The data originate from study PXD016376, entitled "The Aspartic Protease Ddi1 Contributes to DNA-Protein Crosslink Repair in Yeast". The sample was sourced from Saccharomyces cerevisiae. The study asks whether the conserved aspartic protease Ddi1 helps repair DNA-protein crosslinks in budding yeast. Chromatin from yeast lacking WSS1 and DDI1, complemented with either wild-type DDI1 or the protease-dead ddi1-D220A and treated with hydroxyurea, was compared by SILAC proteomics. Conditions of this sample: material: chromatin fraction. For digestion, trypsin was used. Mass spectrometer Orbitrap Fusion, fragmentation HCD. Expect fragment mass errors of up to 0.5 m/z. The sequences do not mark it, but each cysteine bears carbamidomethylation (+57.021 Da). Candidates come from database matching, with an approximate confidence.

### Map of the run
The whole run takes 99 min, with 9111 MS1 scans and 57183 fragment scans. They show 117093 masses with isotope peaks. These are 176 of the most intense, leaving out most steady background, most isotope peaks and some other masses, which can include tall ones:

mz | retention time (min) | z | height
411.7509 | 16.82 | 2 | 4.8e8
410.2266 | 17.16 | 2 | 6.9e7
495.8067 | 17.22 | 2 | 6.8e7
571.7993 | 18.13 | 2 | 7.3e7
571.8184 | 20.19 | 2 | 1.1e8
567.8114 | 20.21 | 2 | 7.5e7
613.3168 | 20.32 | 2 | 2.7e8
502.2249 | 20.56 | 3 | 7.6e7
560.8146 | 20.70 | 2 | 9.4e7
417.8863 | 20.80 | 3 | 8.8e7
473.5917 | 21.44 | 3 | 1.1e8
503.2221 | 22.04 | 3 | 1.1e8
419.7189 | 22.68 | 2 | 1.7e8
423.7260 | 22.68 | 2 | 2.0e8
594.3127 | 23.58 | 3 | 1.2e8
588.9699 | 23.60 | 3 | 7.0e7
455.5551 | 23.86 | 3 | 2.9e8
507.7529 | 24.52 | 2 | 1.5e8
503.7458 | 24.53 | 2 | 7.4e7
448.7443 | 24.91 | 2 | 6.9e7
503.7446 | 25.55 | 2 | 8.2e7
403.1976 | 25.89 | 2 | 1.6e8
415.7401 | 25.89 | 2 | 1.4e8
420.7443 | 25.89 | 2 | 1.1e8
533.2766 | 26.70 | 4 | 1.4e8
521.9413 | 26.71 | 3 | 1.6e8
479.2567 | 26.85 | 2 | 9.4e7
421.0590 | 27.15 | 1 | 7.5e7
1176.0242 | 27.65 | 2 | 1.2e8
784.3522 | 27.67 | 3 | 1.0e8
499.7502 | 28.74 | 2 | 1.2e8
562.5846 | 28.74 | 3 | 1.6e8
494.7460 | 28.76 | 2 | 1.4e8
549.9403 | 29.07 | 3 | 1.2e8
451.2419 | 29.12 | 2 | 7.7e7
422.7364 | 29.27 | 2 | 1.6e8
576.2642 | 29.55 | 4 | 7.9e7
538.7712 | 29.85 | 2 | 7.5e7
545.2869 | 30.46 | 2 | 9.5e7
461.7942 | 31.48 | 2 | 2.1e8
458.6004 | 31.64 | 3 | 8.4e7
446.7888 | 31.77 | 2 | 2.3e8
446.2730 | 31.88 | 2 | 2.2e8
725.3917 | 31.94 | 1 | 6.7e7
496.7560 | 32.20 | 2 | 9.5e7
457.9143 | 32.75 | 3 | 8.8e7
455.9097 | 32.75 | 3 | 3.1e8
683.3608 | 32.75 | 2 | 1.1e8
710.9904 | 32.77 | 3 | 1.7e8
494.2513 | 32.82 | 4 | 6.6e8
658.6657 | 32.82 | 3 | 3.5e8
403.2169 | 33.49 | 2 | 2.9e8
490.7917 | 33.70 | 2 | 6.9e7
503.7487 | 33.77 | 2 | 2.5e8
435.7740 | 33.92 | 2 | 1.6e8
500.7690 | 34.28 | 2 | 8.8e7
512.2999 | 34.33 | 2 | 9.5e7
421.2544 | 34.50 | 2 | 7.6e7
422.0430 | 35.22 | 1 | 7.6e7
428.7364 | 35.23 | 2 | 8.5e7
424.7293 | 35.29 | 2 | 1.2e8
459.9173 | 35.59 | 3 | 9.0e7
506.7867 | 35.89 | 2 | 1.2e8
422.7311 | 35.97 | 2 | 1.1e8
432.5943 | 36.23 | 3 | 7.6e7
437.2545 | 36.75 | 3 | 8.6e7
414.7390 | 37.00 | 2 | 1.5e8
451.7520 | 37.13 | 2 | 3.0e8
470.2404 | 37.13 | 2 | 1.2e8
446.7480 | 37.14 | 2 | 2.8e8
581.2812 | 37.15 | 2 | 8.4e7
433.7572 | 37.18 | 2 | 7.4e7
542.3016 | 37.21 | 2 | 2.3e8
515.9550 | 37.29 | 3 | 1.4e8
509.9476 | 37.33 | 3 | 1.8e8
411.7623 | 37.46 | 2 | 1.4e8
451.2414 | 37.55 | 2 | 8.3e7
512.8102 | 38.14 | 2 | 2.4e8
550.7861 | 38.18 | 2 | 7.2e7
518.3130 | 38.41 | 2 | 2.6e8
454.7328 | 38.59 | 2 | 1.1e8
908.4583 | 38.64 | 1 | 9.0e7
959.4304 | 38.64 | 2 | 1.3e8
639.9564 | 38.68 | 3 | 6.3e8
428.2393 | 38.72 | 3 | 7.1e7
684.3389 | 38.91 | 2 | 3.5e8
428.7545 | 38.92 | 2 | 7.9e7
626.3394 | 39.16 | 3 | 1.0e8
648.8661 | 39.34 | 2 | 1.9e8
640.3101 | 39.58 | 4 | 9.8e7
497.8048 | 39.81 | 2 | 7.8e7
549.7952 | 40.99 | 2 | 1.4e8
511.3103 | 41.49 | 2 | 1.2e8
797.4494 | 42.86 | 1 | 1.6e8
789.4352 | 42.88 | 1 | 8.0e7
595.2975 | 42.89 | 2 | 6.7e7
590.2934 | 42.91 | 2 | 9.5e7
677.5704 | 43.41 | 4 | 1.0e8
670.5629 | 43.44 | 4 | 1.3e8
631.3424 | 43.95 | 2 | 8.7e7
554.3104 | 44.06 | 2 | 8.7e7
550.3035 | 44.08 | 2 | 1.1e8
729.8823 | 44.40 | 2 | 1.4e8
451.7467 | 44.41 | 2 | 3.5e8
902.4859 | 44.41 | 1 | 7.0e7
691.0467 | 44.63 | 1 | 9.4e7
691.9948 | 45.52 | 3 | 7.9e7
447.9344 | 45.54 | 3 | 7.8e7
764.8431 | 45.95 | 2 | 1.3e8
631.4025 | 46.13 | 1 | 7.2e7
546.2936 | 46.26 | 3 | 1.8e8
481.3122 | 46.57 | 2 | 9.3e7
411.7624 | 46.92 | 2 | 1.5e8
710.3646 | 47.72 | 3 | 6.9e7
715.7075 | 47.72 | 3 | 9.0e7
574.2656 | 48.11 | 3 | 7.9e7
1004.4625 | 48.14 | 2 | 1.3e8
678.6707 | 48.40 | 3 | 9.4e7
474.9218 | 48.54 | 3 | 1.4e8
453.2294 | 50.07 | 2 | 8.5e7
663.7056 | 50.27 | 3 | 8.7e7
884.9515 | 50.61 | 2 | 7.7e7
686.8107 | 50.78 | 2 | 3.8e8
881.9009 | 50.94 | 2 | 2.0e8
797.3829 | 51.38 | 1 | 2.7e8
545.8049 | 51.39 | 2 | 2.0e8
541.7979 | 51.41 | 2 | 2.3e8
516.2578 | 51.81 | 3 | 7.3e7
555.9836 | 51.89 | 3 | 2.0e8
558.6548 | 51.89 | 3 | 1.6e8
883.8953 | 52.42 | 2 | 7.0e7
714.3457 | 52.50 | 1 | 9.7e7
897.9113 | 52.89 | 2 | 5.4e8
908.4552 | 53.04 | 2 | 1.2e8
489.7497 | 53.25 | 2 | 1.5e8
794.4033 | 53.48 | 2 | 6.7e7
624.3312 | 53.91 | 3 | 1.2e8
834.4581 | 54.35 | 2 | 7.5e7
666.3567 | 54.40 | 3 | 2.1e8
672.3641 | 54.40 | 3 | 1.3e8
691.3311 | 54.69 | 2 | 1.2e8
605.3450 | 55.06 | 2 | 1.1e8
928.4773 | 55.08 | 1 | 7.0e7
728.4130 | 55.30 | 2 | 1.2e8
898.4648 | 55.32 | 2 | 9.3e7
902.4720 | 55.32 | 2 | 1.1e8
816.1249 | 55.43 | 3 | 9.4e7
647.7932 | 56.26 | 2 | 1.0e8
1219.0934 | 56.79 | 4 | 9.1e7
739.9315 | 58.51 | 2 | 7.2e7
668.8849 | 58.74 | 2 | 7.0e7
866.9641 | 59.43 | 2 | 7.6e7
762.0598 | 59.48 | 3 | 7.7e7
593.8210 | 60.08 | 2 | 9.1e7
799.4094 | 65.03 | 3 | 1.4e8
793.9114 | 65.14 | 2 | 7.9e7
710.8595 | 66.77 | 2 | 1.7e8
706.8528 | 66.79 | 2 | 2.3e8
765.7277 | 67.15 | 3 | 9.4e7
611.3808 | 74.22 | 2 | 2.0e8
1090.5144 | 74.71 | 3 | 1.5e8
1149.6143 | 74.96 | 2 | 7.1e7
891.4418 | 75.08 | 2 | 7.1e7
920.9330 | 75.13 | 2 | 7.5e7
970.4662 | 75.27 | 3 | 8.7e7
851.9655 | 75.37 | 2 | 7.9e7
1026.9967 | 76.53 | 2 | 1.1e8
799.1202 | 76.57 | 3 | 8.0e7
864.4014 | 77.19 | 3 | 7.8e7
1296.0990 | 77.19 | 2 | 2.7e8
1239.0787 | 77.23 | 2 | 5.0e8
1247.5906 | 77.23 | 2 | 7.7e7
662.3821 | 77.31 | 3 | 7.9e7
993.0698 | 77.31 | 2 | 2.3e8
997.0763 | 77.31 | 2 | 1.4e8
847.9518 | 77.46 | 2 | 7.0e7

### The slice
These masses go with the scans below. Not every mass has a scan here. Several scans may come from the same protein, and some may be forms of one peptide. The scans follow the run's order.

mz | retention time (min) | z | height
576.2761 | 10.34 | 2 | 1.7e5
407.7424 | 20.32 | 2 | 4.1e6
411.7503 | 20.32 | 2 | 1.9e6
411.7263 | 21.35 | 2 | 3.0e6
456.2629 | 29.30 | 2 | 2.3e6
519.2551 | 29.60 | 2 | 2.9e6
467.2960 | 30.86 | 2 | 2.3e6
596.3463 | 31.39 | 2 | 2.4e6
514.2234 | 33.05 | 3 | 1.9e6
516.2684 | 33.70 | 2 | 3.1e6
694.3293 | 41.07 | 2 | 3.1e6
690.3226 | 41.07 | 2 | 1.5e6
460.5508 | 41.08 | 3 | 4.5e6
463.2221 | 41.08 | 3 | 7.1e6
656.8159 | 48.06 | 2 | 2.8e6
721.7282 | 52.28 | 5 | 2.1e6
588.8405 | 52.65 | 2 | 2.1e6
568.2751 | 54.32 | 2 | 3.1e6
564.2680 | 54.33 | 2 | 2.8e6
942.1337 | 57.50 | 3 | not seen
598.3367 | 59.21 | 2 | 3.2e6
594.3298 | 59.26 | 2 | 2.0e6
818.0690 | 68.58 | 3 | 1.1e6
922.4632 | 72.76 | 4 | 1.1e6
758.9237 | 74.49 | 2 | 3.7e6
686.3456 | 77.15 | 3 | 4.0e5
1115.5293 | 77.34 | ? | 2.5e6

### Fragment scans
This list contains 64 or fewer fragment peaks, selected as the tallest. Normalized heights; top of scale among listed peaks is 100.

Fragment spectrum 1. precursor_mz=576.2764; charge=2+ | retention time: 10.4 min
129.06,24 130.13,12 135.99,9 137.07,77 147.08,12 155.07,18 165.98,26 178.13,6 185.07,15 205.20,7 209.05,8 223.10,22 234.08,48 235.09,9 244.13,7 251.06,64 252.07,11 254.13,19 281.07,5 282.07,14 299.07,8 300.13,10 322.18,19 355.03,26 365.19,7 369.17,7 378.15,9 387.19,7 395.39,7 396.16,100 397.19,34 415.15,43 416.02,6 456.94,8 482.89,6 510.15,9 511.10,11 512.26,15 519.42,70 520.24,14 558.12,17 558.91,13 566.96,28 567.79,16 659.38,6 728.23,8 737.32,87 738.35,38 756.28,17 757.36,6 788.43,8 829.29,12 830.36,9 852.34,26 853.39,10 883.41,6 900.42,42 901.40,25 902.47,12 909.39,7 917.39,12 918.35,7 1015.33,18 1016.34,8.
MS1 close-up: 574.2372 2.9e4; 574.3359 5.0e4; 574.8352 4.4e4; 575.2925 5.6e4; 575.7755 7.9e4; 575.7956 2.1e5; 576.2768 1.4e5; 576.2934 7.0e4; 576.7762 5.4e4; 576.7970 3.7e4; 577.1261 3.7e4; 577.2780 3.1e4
Match: K(+8)YDPEDPNR(+10) [0.99]
Protein: Nucleolar GTP-binding protein 1 (NOG1, Q02892)
Assignments: 185.07 = y1 | 299.07 = y2 | 396.16 = y3 | 511.10 = y4 | 737.32 = y6 | 369.17 = y6++ | 852.34 = y7 | 1015.33 = y8 | 300.13 = b2 | 415.15 = b3 | 512.26 = b4 | 756.28 = b6 | 281.07 = y2-H2O | 378.15 = y3-H2O | 387.19 = a3 | 282.07 = b2-H2O or y2-NH3 | 135.99 = imm(Y) | 397.19 = y3 isotope | 416.02 = b3 isotope | 738.35 = y6 isotope | 757.36 = b6 isotope | 1016.34 = y8 isotope

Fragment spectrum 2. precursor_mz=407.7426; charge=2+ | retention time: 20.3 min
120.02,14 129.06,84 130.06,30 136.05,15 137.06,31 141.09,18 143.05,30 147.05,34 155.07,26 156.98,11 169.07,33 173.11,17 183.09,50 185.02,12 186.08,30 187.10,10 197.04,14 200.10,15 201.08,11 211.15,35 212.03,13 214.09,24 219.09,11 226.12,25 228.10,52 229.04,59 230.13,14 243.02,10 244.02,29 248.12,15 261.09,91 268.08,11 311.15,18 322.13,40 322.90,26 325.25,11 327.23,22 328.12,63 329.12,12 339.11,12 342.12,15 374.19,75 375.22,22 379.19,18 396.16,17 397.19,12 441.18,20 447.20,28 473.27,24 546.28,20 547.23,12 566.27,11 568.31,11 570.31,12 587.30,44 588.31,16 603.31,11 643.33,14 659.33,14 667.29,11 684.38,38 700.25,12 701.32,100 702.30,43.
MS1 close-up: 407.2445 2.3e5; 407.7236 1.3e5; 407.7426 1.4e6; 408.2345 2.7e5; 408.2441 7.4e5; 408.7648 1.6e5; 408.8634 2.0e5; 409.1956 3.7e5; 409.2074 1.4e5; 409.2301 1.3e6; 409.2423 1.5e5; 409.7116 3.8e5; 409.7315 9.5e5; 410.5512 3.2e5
Match: INNVLNK [0.99]
Protein: Nucleolar GTP-binding protein 1 (NOG1, Q02892)
Assignments: 147.05 = y1 | 261.09 = y2 | 374.19 = y3 | 473.27 = y4 | 587.30 = y5 | 701.32 = y6 | 228.10 = b2 | 342.12 = b3 | 441.18 = b4 | 129.06 = y1-H2O | 570.31 = y5-NH3 | 200.10 = a2 | 375.22 = y3 isotope | 588.31 = y5 isotope | 702.30 = y6 isotope

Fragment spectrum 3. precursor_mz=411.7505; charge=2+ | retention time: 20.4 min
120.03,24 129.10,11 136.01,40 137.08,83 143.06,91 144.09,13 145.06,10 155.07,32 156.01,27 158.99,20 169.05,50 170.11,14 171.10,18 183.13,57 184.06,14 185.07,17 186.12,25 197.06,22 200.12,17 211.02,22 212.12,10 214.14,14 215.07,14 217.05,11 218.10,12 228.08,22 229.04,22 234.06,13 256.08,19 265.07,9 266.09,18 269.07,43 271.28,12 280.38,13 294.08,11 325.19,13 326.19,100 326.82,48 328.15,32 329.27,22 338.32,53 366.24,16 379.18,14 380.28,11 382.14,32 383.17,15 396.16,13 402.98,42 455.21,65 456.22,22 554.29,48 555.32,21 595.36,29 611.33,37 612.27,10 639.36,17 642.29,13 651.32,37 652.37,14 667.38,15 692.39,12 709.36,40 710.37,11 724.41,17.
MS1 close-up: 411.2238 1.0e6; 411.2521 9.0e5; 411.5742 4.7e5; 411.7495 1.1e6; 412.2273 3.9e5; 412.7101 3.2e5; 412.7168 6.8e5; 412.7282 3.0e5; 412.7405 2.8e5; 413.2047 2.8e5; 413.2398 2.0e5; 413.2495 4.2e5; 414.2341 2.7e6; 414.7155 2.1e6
Compared with scan 2, this peptide measures about 8.02 Da heavier. The peaks in common include that scan's b2. Shifted by that mass: scan 2's y1 to 155.07, y2 to 269.07, y3 to 382.14, y5 to 595.36, y6 to 709.36.
Match: INNVLNK(+8) [0.99]
Protein: Nucleolar GTP-binding protein 1 (NOG1, Q02892)
Assignments: 155.07 = y1 | 269.07 = y2 | 382.14 = y3 | 595.36 = y5 | 709.36 = y6 | 228.08 = b2 | 554.29 = b5 | 137.08 = y1-H2O | 211.02 = b2-NH3 | 325.19 = b3-NH3 | 200.12 = a2 | 402.98 = precursor-H2O++ | 555.32 = b5 isotope | 710.37 = y6 isotope

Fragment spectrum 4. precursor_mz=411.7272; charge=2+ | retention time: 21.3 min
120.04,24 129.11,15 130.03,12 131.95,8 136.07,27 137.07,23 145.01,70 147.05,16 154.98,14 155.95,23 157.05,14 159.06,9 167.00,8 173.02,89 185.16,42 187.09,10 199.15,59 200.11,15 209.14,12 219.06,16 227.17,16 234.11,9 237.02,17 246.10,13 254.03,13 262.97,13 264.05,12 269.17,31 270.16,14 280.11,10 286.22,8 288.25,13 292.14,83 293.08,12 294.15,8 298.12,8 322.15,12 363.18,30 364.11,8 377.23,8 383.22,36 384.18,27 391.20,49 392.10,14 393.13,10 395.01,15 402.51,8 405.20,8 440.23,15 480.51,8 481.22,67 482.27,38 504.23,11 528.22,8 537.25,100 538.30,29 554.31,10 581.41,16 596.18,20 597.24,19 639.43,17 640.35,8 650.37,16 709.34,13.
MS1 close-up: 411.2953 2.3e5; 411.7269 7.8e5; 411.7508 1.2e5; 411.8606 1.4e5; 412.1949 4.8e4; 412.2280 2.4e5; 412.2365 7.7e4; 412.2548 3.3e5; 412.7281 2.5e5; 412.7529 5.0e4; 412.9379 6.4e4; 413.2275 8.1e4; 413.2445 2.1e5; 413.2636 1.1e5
Match: TAIPGHVQ [0.98]
Protein: ATP-dependent 6-phosphofructokinase subunit alpha (PFK1, P16861)
Assignments: 147.05 = y1 | 246.10 = y2 | 537.25 = y5 | 269.17 = y5++ | 650.37 = y6 | 173.02 = b2 | 286.22 = b3 | 154.98 = b2-H2O | 145.01 = a2 | 383.22 = y3 or b4 | 440.23 = y4 or b5 | 538.30 = y5 isotope

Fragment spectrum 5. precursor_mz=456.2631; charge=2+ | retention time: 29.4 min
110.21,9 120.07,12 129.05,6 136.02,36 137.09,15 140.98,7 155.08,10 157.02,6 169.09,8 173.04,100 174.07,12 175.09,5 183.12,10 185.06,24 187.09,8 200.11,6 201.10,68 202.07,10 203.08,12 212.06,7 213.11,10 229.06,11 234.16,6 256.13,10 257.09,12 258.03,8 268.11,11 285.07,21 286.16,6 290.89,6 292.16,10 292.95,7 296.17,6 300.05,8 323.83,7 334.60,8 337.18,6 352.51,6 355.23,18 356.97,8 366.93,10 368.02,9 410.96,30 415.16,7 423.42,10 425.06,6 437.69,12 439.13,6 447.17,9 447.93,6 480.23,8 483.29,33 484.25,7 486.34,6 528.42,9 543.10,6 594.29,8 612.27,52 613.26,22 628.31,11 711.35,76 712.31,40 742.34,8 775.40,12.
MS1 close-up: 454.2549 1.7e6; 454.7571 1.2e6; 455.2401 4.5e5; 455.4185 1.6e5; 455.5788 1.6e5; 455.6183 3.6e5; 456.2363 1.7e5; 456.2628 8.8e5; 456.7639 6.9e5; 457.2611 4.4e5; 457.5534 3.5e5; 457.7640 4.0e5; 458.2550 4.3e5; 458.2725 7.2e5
Match: SLVEQVAR(+10) [0.99]
Protein: Nucleolar GTP-binding protein 1 (NOG1, Q02892)
Assignments: 185.06 = y1 | 256.13 = y2 | 355.23 = y3 | 483.29 = y4 | 612.27 = y5 | 711.35 = y6 | 201.10 = b2 | 300.05 = b3 | 337.18 = y3-H2O | 594.29 = y5-H2O | 183.12 = b2-H2O | 173.04 = a2 | 628.31 = a6 | 447.17 = precursor-H2O++ | 484.25 = y4 isotope | 613.26 = y5 isotope | 712.31 = y6 isotope

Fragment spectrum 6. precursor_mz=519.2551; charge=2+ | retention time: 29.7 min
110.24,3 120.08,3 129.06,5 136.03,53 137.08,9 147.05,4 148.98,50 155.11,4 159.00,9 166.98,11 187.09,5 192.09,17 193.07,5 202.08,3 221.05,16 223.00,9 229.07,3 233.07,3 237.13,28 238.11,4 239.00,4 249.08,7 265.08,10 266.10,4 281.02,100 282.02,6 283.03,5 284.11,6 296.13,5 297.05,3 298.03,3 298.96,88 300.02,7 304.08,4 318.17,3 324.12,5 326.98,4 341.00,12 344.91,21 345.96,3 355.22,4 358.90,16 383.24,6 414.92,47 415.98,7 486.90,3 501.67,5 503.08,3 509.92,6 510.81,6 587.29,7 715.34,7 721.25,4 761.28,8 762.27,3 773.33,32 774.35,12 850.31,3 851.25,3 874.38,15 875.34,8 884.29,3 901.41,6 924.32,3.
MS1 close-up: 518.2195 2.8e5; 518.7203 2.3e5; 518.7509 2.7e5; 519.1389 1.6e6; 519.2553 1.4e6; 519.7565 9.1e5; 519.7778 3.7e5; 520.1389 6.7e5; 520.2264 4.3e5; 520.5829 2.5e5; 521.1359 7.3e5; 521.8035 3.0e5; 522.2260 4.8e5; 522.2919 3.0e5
Match: YTGEGFVEK(+8) [0.99]
Protein: Nucleolar GTP-binding protein 1 (NOG1, Q02892)
Assignments: 155.11 = y1 | 284.11 = y2 | 383.24 = y3 | 587.29 = y5 | 358.90 = y6++ | 773.33 = y7 | 874.38 = y8 | 265.08 = b2 | 304.08 = b3-H2O | 237.13 = a2 | 120.08 = imm(F) | 774.35 = y7 isotope | 875.34 = y8 isotope

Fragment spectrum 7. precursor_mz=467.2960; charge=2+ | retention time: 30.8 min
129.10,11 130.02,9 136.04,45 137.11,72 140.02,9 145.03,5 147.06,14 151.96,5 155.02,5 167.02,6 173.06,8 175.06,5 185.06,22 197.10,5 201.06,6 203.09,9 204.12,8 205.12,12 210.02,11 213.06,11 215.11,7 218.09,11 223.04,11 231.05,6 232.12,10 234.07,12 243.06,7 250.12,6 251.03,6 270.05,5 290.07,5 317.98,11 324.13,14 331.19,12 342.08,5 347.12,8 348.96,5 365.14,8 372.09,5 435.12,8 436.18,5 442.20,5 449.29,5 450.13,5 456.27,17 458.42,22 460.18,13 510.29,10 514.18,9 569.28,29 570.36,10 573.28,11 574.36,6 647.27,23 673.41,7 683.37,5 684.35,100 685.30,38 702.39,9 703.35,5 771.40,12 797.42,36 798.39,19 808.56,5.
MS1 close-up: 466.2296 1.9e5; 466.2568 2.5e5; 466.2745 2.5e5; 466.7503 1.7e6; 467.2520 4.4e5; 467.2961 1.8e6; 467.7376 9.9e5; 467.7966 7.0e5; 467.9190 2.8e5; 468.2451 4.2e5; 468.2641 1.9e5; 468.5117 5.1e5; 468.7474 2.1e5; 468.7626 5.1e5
Match: K(+8)IDLASIR(+10) [0.99]
Protein: ATP-dependent 6-phosphofructokinase subunit alpha (PFK1, P16861)
Assignments: 185.06 = y1 | 456.27 = y4 | 569.28 = y5 | 684.35 = y6 | 797.42 = y7 | 250.12 = b2 | 365.14 = b3 | 167.02 = y1-H2O | 232.12 = b2-H2O | 347.12 = b3-H2O | 460.18 = b4-H2O | 458.42 = precursor-H2O++ | 570.36 = y5 isotope | 685.30 = y6 isotope | 798.39 = y7 isotope

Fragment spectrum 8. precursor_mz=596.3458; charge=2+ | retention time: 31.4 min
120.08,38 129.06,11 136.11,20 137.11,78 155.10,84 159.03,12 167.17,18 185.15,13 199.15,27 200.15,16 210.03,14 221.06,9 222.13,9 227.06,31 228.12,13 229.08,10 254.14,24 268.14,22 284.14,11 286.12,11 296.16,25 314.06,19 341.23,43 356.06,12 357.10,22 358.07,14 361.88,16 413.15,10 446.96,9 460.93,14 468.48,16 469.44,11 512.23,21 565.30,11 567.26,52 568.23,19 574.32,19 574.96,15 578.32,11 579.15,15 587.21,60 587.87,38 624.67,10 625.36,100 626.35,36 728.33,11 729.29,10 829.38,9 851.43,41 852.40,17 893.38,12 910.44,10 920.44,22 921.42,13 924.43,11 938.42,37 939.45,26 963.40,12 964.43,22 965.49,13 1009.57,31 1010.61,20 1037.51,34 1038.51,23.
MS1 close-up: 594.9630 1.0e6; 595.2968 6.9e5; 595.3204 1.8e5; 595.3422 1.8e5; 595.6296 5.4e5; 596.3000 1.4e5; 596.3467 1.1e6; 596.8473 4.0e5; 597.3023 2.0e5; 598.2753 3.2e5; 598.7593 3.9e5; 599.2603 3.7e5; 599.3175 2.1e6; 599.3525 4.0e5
Match: R(+10)TPFIPESVK(+8) [0.99]
Protein: Nucleolar GTP-binding protein 1 (NOG1, Q02892)
Assignments: 155.10 = y1 | 254.14 = y2 | 341.23 = y3 | 567.26 = y5 | 284.14 = y5++ | 924.43 = y8 | 268.14 = b2 | 512.23 = b4 | 625.36 = b5 | 851.43 = b7 | 938.42 = b8 | 1037.51 = b9 | 137.11 = y1-H2O | 920.44 = b8-H2O | 910.44 = a8 | 587.21 = precursor-H2O++ | 120.08 = imm(F) | 568.23 = y5 isotope | 626.35 = b5 isotope | 852.40 = b7 isotope | 939.45 = b8 isotope | 1038.51 = b9 isotope

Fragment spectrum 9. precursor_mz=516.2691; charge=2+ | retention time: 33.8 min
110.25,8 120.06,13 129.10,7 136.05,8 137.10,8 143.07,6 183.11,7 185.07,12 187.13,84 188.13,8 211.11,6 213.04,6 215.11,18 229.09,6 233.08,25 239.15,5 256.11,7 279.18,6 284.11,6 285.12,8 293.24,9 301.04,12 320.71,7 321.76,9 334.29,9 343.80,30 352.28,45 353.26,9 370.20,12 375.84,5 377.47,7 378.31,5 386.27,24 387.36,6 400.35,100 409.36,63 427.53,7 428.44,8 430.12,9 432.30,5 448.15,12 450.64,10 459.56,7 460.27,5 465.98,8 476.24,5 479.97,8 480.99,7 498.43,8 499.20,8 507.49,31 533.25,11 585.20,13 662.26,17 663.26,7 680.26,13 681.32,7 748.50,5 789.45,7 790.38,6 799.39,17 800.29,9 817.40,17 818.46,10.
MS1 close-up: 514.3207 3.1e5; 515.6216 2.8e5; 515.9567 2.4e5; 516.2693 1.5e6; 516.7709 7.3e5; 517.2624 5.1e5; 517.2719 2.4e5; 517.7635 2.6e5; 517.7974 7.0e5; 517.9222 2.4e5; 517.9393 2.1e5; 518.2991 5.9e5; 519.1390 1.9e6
Match: TIHFYHTL [0.99]
Protein: ATP-dependent 6-phosphofructokinase subunit alpha (PFK1, P16861)
Assignments: 233.08 = y2 | 370.20 = y3 | 533.25 = y4 | 680.26 = y5 | 817.40 = y6 | 409.36 = y6++ | 465.98 = y7++ | 215.11 = b2 | 352.28 = b3 | 499.20 = b4 | 662.26 = b5 | 799.39 = b6 | 187.13 = a2 | 400.35 = b6++ or y6-H2O++ | 507.49 = precursor-H2O++ | 120.06 = imm(F) | 136.05 = imm(Y) | 353.26 = b3 isotope | 663.26 = b5 isotope | 681.32 = y5 isotope | 800.29 = b6 isotope | 818.46 = y6 isotope

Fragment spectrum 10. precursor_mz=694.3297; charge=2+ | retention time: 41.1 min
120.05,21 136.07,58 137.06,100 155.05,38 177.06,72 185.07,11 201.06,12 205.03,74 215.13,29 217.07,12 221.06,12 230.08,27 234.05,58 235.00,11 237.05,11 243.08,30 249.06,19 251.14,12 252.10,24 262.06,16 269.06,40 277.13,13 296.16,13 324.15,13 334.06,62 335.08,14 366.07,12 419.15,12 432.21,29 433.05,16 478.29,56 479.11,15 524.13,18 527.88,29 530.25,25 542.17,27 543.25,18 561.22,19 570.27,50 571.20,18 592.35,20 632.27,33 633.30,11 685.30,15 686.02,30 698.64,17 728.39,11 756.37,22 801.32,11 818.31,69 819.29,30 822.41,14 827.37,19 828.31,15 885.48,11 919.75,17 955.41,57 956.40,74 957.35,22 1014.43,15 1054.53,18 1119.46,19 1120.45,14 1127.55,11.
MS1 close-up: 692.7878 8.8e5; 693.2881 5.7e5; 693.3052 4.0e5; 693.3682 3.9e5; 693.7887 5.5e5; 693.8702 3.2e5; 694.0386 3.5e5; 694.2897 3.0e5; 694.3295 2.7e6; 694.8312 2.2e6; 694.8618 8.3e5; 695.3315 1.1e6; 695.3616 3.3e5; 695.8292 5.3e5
Match: GFEVHWAEYNK(+8) [0.99]
Protein: ATP-dependent 6-phosphofructokinase subunit alpha (PFK1, P16861)
Assignments: 155.05 = y1 | 269.06 = y2 | 432.21 = y3 | 561.22 = y4 | 632.27 = y5 | 818.31 = y6 | 955.41 = y7 | 478.29 = y7++ | 1054.53 = y8 | 527.88 = y8++ | 592.35 = y9++ | 205.03 = b2 | 334.06 = b3 | 570.27 = b5 | 756.37 = b6 | 827.37 = b7 | 956.40 = b8 | 1119.46 = b9 | 137.06 = y1-H2O | 251.14 = y2-H2O | 252.10 = y2-NH3 | 801.32 = y6-NH3 | 177.06 = a2 | 685.30 = precursor-H2O++ | 120.05 = imm(F) | 136.07 = imm(Y) | 571.20 = b5 isotope | 633.30 = y5 isotope | 819.29 = y6 isotope | 957.35 = b8 isotope | 1120.45 = b9 isotope

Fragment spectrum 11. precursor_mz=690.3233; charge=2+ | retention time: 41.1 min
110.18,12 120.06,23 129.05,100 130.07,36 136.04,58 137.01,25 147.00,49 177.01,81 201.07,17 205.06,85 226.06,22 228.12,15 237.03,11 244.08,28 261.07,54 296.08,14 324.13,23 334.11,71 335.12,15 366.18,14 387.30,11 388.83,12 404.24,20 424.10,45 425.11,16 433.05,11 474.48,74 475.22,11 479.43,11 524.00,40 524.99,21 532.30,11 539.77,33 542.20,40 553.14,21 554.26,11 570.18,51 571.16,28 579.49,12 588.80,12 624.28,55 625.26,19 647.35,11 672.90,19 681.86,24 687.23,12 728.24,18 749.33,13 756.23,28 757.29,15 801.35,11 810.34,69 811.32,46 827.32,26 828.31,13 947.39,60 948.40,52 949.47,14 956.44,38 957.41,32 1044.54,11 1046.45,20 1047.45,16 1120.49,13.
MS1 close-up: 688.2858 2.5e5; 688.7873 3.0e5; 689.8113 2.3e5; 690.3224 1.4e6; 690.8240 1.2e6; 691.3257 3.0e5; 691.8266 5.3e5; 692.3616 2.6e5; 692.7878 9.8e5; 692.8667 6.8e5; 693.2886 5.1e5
Compared with scan 10, this peptide measures about 8.01 Da lighter. Shared peaks include that scan's b2, b3, b5, b6, b7 and b8. Moved by the same mass: that scan's y1 to 147.00, y2 to 261.07, y3 to 424.10, y4 to 553.14, y5 to 624.28.
Match: GFEVHWAEYNK [0.99]
Protein: ATP-dependent 6-phosphofructokinase subunit alpha (PFK1, P16861)
Assignments: 147.00 = y1 | 261.07 = y2 | 424.10 = y3 | 553.14 = y4 | 624.28 = y5 | 810.34 = y6 | 947.39 = y7 | 474.48 = y7++ | 1046.45 = y8 | 524.00 = y8++ | 205.06 = b2 | 334.11 = b3 | 433.05 = b4 | 570.18 = b5 | 756.23 = b6 | 827.32 = b7 | 956.44 = b8 | 129.05 = y1-H2O | 244.08 = y2-NH3 | 177.01 = a2 | 120.06 = imm(F) | 136.04 = imm(Y) | 425.11 = y3 isotope | 625.26 = y5 isotope | 757.29 = b6 isotope | 811.32 = y6 isotope | 828.31 = b7 isotope | 1047.45 = y8 isotope

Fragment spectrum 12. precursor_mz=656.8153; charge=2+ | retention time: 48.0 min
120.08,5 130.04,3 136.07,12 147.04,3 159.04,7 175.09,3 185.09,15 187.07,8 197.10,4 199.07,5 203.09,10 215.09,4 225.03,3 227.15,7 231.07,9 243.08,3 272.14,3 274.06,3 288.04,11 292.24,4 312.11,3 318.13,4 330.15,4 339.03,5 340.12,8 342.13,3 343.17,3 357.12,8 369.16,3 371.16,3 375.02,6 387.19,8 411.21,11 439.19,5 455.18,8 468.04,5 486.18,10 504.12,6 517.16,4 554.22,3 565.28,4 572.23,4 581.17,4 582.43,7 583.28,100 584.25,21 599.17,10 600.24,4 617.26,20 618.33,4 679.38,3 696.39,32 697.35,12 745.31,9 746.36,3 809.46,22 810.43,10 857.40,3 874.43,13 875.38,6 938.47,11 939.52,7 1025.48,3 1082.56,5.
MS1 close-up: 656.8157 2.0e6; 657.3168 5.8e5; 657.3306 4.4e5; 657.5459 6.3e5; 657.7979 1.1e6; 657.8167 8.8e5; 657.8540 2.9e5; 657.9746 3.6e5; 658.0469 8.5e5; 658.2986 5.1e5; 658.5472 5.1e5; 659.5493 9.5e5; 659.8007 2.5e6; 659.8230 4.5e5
Match: DDGSELLPVSDR(+10) [0.99]
Protein: ATP-dependent 6-phosphofructokinase subunit alpha (PFK1, P16861)
Assignments: 185.09 = y1 | 387.19 = y3 | 583.28 = y5 | 696.39 = y6 | 809.46 = y7 | 938.47 = y8 | 1025.48 = y9 | 1082.56 = y10 | 231.07 = b2 | 288.04 = b3 | 375.02 = b4 | 504.12 = b5 | 617.26 = b6 | 369.16 = y3-H2O | 565.28 = y5-H2O | 679.38 = y6-NH3 | 357.12 = b4-H2O | 599.17 = b6-H2O | 203.09 = a2 | 486.18 = b5-H2O or y4 | 584.25 = y5 isotope | 600.24 = b6-H2O isotope | 618.33 = b6 isotope | 697.35 = y6 isotope | 810.43 = y7 isotope | 939.52 = y8 isotope

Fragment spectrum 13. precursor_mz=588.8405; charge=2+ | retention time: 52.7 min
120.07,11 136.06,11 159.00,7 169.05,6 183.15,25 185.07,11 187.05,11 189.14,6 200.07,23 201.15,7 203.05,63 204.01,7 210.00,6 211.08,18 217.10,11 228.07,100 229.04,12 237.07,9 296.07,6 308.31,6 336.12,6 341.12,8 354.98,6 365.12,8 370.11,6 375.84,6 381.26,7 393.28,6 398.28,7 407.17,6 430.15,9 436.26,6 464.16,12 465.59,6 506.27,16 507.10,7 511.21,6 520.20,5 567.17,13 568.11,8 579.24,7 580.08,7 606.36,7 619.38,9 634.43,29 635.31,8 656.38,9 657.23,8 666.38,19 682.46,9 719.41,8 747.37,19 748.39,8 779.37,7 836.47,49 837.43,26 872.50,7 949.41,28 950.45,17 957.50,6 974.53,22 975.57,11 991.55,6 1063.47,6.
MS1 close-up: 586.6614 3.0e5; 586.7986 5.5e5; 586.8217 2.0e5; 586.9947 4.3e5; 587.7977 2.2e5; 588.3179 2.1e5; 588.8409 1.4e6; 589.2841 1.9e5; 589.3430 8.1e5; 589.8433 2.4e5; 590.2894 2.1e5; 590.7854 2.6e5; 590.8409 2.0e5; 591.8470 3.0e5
Match: LNIGIVHVGAPS [0.99]
Protein: ATP-dependent 6-phosphofructokinase subunit alpha (PFK1, P16861)
Assignments: 203.05 = y2 | 430.15 = y5 | 567.17 = y6 | 666.38 = y7 | 779.37 = y8 | 836.47 = y9 | 949.41 = y10 | 1063.47 = y11 | 228.07 = b2 | 341.12 = b3 | 398.28 = b4 | 511.21 = b5 | 747.37 = b7 | 974.53 = b10 | 185.07 = y2-H2O | 210.00 = b2-H2O | 211.08 = b2-NH3 | 957.50 = b10-NH3 | 200.07 = a2 | 370.11 = a4 | 719.41 = a7 | 748.39 = b7 isotope | 837.43 = y9 isotope | 950.45 = y10 isotope | 975.57 = b10 isotope

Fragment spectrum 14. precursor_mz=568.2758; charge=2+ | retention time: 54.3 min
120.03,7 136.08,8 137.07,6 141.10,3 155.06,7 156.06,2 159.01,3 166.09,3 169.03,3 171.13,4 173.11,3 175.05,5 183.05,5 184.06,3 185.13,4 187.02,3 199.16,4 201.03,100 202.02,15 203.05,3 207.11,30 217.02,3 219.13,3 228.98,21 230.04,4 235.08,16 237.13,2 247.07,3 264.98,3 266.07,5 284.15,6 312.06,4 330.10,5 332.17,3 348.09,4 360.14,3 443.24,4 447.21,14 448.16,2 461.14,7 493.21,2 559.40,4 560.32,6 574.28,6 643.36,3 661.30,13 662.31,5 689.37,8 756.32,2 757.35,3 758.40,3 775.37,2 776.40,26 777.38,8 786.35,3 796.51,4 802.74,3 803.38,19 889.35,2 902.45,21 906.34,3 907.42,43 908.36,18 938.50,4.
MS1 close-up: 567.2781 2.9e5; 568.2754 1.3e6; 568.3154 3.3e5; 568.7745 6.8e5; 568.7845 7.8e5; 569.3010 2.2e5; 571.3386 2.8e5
Match: DLMDTLYEK(+8) [0.99]
Protein: Nucleolar GTP-binding protein 1 (NOG1, Q02892)
Assignments: 155.06 = y1 | 284.15 = y2 | 447.21 = y3 | 560.32 = y4 | 661.30 = y5 | 776.40 = y6 | 907.42 = y7 | 228.98 = b2 | 360.14 = b3 | 689.37 = b6 | 643.36 = y5-H2O | 758.40 = y6-H2O | 889.35 = y7-H2O | 201.03 = a2 | 332.17 = a3 | 136.08 = imm(Y) | 448.16 = y3 isotope | 662.31 = y5 isotope | 777.38 = y6 isotope | 908.36 = y7 isotope

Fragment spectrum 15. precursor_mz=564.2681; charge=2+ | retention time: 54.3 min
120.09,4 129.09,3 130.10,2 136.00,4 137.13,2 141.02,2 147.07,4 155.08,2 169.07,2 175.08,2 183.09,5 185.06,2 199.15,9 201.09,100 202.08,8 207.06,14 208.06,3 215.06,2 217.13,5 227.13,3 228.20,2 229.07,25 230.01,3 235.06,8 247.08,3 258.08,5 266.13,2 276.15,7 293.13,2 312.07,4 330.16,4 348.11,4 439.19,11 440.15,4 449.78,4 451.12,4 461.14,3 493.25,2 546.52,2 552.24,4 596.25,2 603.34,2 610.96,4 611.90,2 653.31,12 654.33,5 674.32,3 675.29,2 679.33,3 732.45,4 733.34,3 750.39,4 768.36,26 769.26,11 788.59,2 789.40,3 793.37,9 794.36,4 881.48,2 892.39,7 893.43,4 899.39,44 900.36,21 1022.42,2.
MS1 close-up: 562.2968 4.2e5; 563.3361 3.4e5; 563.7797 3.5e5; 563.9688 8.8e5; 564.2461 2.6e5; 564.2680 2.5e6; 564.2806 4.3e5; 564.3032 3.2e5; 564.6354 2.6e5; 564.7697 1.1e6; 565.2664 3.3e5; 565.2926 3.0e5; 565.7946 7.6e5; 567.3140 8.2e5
Relative to scan 14, this peptide measures about 8.02 Da lighter. The peaks in common include that scan's b2. Moved by the same mass: scan 14's y1 to 147.07, y2 to 276.15, y3 to 439.19, y4 to 552.24, y5 to 653.31.
Match: DLMDTLYEK [0.99]
Protein: Nucleolar GTP-binding protein 1 (NOG1, Q02892)
Assignments: 147.07 = y1 | 276.15 = y2 | 439.19 = y3 | 552.24 = y4 | 653.31 = y5 | 768.36 = y6 | 899.39 = y7 | 229.07 = b2 | 129.09 = y1-H2O | 258.08 = y2-H2O | 750.39 = y6-H2O | 201.09 = a2 | 136.00 = imm(Y) | 440.15 = y3 isotope | 654.33 = y5 isotope | 769.26 = y6 isotope | 900.36 = y7 isotope

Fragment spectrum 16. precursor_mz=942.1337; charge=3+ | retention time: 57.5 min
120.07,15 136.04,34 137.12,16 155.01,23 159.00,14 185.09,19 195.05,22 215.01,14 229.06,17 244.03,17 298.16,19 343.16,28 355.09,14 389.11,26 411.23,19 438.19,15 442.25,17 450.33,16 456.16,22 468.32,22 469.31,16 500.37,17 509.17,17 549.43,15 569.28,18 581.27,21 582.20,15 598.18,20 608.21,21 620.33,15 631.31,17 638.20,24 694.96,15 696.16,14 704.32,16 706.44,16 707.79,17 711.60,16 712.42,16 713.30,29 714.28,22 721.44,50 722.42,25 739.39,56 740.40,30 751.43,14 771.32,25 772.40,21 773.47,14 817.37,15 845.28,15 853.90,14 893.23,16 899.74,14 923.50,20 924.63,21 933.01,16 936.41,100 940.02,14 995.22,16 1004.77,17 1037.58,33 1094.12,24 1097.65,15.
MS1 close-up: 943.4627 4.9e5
Match: HGENSLLSSGTSQDSLR(+10)EVWLESFK(+8) [0.90]
Protein: ATP-dependent 6-phosphofructokinase subunit alpha (PFK1, P16861)
Assignments: 155.01 = y1 | 389.11 = y3 | 631.31 = y5 | 817.37 = y6 | 1037.58 = y18++ | 1094.12 = y19++ | 195.05 = b2 | 438.19 = b4 | 638.20 = b6 | 1004.77 = b19++ | 1097.65 = b20++ | 936.41 = precursor-H2O+++ | 120.07 = imm(F) | 159.00 = imm(W)

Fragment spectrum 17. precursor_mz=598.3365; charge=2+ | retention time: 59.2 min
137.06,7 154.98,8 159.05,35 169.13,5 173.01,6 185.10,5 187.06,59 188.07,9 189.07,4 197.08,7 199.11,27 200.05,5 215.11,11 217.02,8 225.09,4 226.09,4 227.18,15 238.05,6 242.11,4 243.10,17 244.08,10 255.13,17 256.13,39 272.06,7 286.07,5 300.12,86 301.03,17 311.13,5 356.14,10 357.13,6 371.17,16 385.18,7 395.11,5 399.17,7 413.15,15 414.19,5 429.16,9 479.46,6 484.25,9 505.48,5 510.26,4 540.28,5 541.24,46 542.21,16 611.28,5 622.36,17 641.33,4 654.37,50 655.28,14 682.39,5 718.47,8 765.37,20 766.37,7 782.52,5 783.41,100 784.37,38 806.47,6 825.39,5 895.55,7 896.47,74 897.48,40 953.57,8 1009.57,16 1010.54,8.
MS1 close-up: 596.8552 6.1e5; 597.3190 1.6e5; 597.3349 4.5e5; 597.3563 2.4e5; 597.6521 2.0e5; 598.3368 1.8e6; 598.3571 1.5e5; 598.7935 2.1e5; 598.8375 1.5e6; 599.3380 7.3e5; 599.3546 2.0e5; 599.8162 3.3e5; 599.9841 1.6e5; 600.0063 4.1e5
Match: DALIELGLDTK(+8) [0.99]
Protein: ATP-dependent 6-phosphofructokinase subunit alpha (PFK1, P16861)
Assignments: 154.98 = y1 | 256.13 = y2 | 371.17 = y3 | 484.25 = y4 | 541.24 = y5 | 654.37 = y6 | 783.41 = y7 | 896.47 = y8 | 1009.57 = y9 | 187.06 = b2 | 300.12 = b3 | 413.15 = b4 | 825.39 = b8 | 137.06 = y1-H2O | 238.05 = y2-H2O | 765.37 = y7-H2O | 169.13 = b2-H2O | 395.11 = b4-H2O | 159.05 = a2 | 272.06 = a3 | 385.18 = a4 | 414.19 = b4 isotope | 784.37 = y7 isotope | 897.48 = y8 isotope | 1010.54 = y9 isotope

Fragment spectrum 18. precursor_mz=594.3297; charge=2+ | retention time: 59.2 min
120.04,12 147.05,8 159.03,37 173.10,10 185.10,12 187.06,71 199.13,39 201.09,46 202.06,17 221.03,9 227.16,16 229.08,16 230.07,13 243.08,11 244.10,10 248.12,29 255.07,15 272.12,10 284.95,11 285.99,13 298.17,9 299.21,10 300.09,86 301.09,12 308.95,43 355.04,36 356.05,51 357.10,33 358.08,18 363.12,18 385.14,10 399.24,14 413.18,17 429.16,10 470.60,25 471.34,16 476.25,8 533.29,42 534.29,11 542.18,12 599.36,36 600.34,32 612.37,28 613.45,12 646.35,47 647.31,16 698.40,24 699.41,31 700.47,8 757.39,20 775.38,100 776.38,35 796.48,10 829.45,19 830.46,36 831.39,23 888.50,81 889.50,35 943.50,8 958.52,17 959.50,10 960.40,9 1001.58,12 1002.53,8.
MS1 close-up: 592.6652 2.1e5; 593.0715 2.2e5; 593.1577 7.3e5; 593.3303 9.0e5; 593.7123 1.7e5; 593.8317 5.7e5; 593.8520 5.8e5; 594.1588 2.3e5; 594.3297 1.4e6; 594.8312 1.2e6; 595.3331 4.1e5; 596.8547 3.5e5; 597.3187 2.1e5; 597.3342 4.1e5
Relative to scan 17, the neutral mass is about 8.01 Da lighter. Shared peaks include that scan's b2, b3 and b4. Moved by the same mass: scan 17's y1 to 147.05, y2 to 248.12, y3 to 363.12, y4 to 476.25, y5 to 533.29.
Match: DALIELGLDTK [0.99]
Protein: ATP-dependent 6-phosphofructokinase subunit alpha (PFK1, P16861)
Assignments: 147.05 = y1 | 248.12 = y2 | 363.12 = y3 | 476.25 = y4 | 533.29 = y5 | 646.35 = y6 | 775.38 = y7 | 888.50 = y8 | 1001.58 = y9 | 187.06 = b2 | 300.09 = b3 | 413.18 = b4 | 542.18 = b5 | 757.39 = y7-H2O | 159.03 = a2 | 272.12 = a3 | 385.14 = a4 | 534.29 = y5 isotope | 647.31 = y6 isotope | 776.38 = y7 isotope | 889.50 = y8 isotope | 1002.53 = y9 isotope

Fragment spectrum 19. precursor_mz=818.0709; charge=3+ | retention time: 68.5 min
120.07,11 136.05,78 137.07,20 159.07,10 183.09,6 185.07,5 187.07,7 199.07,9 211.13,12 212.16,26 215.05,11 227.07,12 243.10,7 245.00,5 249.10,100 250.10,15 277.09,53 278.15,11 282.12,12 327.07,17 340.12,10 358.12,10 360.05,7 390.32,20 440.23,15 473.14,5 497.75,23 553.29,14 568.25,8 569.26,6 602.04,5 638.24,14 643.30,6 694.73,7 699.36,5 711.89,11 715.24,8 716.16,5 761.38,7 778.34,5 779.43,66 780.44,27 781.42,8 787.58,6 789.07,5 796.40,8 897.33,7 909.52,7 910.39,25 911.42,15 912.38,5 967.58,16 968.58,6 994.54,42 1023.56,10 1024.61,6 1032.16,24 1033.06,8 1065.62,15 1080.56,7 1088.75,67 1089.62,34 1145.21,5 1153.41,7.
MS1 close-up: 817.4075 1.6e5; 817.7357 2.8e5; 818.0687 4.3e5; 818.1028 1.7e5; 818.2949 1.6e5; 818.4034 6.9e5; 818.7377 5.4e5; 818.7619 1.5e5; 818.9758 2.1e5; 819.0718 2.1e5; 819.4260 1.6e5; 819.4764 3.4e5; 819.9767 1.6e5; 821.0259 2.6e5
Match: YLLEDDEWK(+8)NDIMPEILDGK(+8) [0.99]
Protein: Nucleolar GTP-binding protein 1 (NOG1, Q02892)
Assignments: 212.16 = y2 | 327.07 = y3 | 440.23 = y4 | 553.29 = y5 | 779.43 = y7 | 1023.56 = y9 | 694.73 = y12++ | 967.58 = y16++ | 1032.16 = y17++ | 1088.75 = y18++ | 1145.21 = y19++ | 277.09 = b2 | 715.24 = b11++ | 761.38 = y7-H2O | 249.10 = a2 | 390.32 = y7++ or b3 | 910.39 = y8 or y15++ | 136.05 = imm(Y) | 159.07 = imm(W) | 780.44 = y7 isotope | 1024.61 = y9 isotope

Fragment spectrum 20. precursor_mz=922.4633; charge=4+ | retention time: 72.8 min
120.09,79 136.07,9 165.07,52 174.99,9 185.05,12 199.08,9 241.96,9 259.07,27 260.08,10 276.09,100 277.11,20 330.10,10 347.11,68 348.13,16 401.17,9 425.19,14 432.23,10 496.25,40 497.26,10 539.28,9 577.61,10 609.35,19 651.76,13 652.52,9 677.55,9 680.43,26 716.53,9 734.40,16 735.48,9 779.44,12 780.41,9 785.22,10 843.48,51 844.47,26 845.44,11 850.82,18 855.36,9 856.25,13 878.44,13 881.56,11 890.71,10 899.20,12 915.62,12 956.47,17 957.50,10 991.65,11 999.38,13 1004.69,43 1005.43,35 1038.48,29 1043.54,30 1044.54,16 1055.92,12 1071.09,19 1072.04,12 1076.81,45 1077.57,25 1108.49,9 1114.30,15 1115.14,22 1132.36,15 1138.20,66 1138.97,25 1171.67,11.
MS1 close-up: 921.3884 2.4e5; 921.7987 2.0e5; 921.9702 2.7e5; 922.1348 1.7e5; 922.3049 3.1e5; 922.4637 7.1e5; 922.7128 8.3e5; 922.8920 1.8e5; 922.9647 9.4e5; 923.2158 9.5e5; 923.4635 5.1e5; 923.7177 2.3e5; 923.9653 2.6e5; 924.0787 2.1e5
Match: FQAIDTPGILDRPTEEMNNIEMQSIYAIAHLR [0.99]
Protein: Nucleolar GTP-binding protein 1 (NOG1, Q02892)
Assignments: 174.99 = y1 | 425.19 = y3 | 496.25 = y4 | 609.35 = y5 | 680.43 = y6 | 843.48 = y7 | 956.47 = y8 | 1043.54 = y9 | 716.53 = y12++ | 1004.69 = y26+++ | 1076.81 = y28+++ | 1138.20 = y30+++ | 276.09 = b2 | 347.11 = b3 | 259.07 = b2-NH3 | 330.10 = b3-NH3 | 432.23 = a4 | 1038.48 = b10-H2O or y27+++ | 120.09 = imm(F) | 136.07 = imm(Y) | 497.26 = y4 isotope | 844.47 = y7 isotope | 957.50 = y8 isotope | 1044.54 = y9 isotope

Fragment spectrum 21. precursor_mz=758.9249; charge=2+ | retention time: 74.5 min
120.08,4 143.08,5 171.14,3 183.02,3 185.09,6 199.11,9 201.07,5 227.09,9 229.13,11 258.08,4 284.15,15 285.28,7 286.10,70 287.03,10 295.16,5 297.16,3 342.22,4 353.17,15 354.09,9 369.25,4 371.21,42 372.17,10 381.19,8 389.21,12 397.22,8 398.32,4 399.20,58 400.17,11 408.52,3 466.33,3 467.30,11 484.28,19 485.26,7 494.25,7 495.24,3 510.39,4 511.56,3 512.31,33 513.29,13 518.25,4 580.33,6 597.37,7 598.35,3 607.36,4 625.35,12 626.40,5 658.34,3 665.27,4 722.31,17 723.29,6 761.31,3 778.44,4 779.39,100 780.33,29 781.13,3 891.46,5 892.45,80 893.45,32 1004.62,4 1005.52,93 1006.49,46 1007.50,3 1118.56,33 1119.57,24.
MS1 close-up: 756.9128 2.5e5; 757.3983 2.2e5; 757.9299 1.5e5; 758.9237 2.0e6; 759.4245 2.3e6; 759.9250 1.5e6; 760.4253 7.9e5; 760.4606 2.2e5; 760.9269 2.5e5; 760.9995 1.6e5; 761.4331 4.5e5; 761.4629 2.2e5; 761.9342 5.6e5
Match: LDGLIILGGFEGFR(+10) [0.99]
Protein: ATP-dependent 6-phosphofructokinase subunit alpha (PFK1, P16861)
Assignments: 185.09 = y1 | 389.21 = y3 | 518.25 = y4 | 665.27 = y5 | 722.31 = y6 | 779.39 = y7 | 892.45 = y8 | 1005.52 = y9 | 1118.56 = y10 | 229.13 = b2 | 286.10 = b3 | 399.20 = b4 | 512.31 = b5 | 625.35 = b6 | 761.31 = y7-H2O | 381.19 = b4-H2O | 494.25 = b5-H2O | 607.36 = b6-H2O | 201.07 = a2 | 258.08 = a3 | 484.28 = a5 | 597.37 = a6 | 371.21 = y3-H2O or a4 | 120.08 = imm(F) | 400.17 = b4 isotope | 513.29 = b5 isotope | 626.40 = b6 isotope | 723.29 = y6 isotope | 780.33 = y7 isotope | 893.45 = y8 isotope | 1006.49 = y9 isotope | 1119.57 = y10 isotope

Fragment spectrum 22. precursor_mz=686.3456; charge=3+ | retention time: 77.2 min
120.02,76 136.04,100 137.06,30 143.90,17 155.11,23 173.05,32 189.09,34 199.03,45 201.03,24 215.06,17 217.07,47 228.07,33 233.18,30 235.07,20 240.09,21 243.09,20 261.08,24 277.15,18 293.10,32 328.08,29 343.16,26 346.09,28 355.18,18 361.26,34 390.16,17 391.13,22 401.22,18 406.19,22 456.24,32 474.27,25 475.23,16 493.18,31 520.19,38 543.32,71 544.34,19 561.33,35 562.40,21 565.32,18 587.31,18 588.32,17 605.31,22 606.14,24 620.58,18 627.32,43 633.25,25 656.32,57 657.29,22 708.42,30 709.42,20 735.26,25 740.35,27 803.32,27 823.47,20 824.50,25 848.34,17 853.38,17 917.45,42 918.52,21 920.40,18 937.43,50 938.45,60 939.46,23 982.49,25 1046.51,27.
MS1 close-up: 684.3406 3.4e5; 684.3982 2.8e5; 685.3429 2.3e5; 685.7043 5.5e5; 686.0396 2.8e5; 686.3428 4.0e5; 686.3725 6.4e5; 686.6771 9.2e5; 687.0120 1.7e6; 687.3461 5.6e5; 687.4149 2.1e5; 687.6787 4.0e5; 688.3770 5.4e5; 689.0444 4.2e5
Match: DTEFIELYENFLSTTVK(+8) [0.99]
Protein: ATP-dependent 6-phosphofructokinase subunit alpha (PFK1, P16861)
Assignments: 155.11 = y1 | 355.18 = y3 | 456.24 = y4 | 543.32 = y5 | 656.32 = y6 | 803.32 = y7 | 917.45 = y8 | 1046.51 = y9 | 605.31 = y10++ | 217.07 = b2 | 346.09 = b3 | 493.18 = b4 | 606.14 = b5 | 735.26 = b6 | 848.34 = b7 | 199.03 = b2-H2O | 328.08 = b3-H2O | 189.09 = a2 | 120.02 = imm(F) | 136.04 = imm(Y) | 544.34 = y5 isotope | 657.29 = y6 isotope | 918.52 = y8 isotope

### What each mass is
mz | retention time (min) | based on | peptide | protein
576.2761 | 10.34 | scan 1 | K(+8)YDPEDPNR(+10) | NOG1
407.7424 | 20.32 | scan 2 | INNVLNK | NOG1
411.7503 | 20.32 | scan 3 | INNVLNK(+8) | NOG1
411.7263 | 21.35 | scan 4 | TAIPGHVQ | PFK1
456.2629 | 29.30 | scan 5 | SLVEQVAR(+10) | NOG1
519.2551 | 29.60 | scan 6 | YTGEGFVEK(+8) | NOG1
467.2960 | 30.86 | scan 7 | K(+8)IDLASIR(+10) | PFK1
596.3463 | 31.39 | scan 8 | R(+10)TPFIPESVK(+8) | NOG1
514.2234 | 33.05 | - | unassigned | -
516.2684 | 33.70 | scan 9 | TIHFYHTL | PFK1
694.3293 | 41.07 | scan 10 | GFEVHWAEYNK(+8) | PFK1
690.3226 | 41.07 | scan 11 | GFEVHWAEYNK | PFK1
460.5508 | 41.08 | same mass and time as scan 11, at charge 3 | GFEVHWAEYNK | PFK1
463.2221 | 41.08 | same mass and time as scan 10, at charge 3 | GFEVHWAEYNK(+8) | PFK1
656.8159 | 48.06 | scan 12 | DDGSELLPVSDR(+10) | PFK1
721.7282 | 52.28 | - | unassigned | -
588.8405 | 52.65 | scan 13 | LNIGIVHVGAPS | PFK1
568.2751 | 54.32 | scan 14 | DLMDTLYEK(+8) | NOG1
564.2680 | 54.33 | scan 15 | DLMDTLYEK | NOG1
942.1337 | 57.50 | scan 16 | HGENSLLSSGTSQDSLR(+10)EVWLESFK(+8) | PFK1
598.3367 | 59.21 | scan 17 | DALIELGLDTK(+8) | PFK1
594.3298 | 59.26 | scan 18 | DALIELGLDTK | PFK1
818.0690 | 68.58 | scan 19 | YLLEDDEWK(+8)NDIMPEILDGK(+8) | NOG1
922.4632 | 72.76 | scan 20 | FQAIDTPGILDRPTEEMNNIEMQSIYAIAHLR | NOG1
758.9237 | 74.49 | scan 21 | LDGLIILGGFEGFR(+10) | PFK1
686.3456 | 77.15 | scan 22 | DTEFIELYENFLSTTVK(+8) | PFK1
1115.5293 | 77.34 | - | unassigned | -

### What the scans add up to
- Scans 1, 2, 3, 5, 6, 8, 14, 15, 19 and 20: 8 peptides of Nucleolar GTP-binding protein 1 (NOG1, Q02892). These scans cover residues 52-60, 80-88, 103-110, 216-247, 354-360, 374-383, 387-395 and 420-439 of its 647 residues.
- Scans 4, 7, 9, 10, 11, 12, 13, 16, 17, 18, 21 and 22: 10 peptides of ATP-dependent 6-phosphofructokinase subunit alpha (PFK1, P16861). These scans cover residues 26-33, 46-70, 472-482, 565-605, 684-697, 793-800, 854-861 and 954-964 of its 987 residues.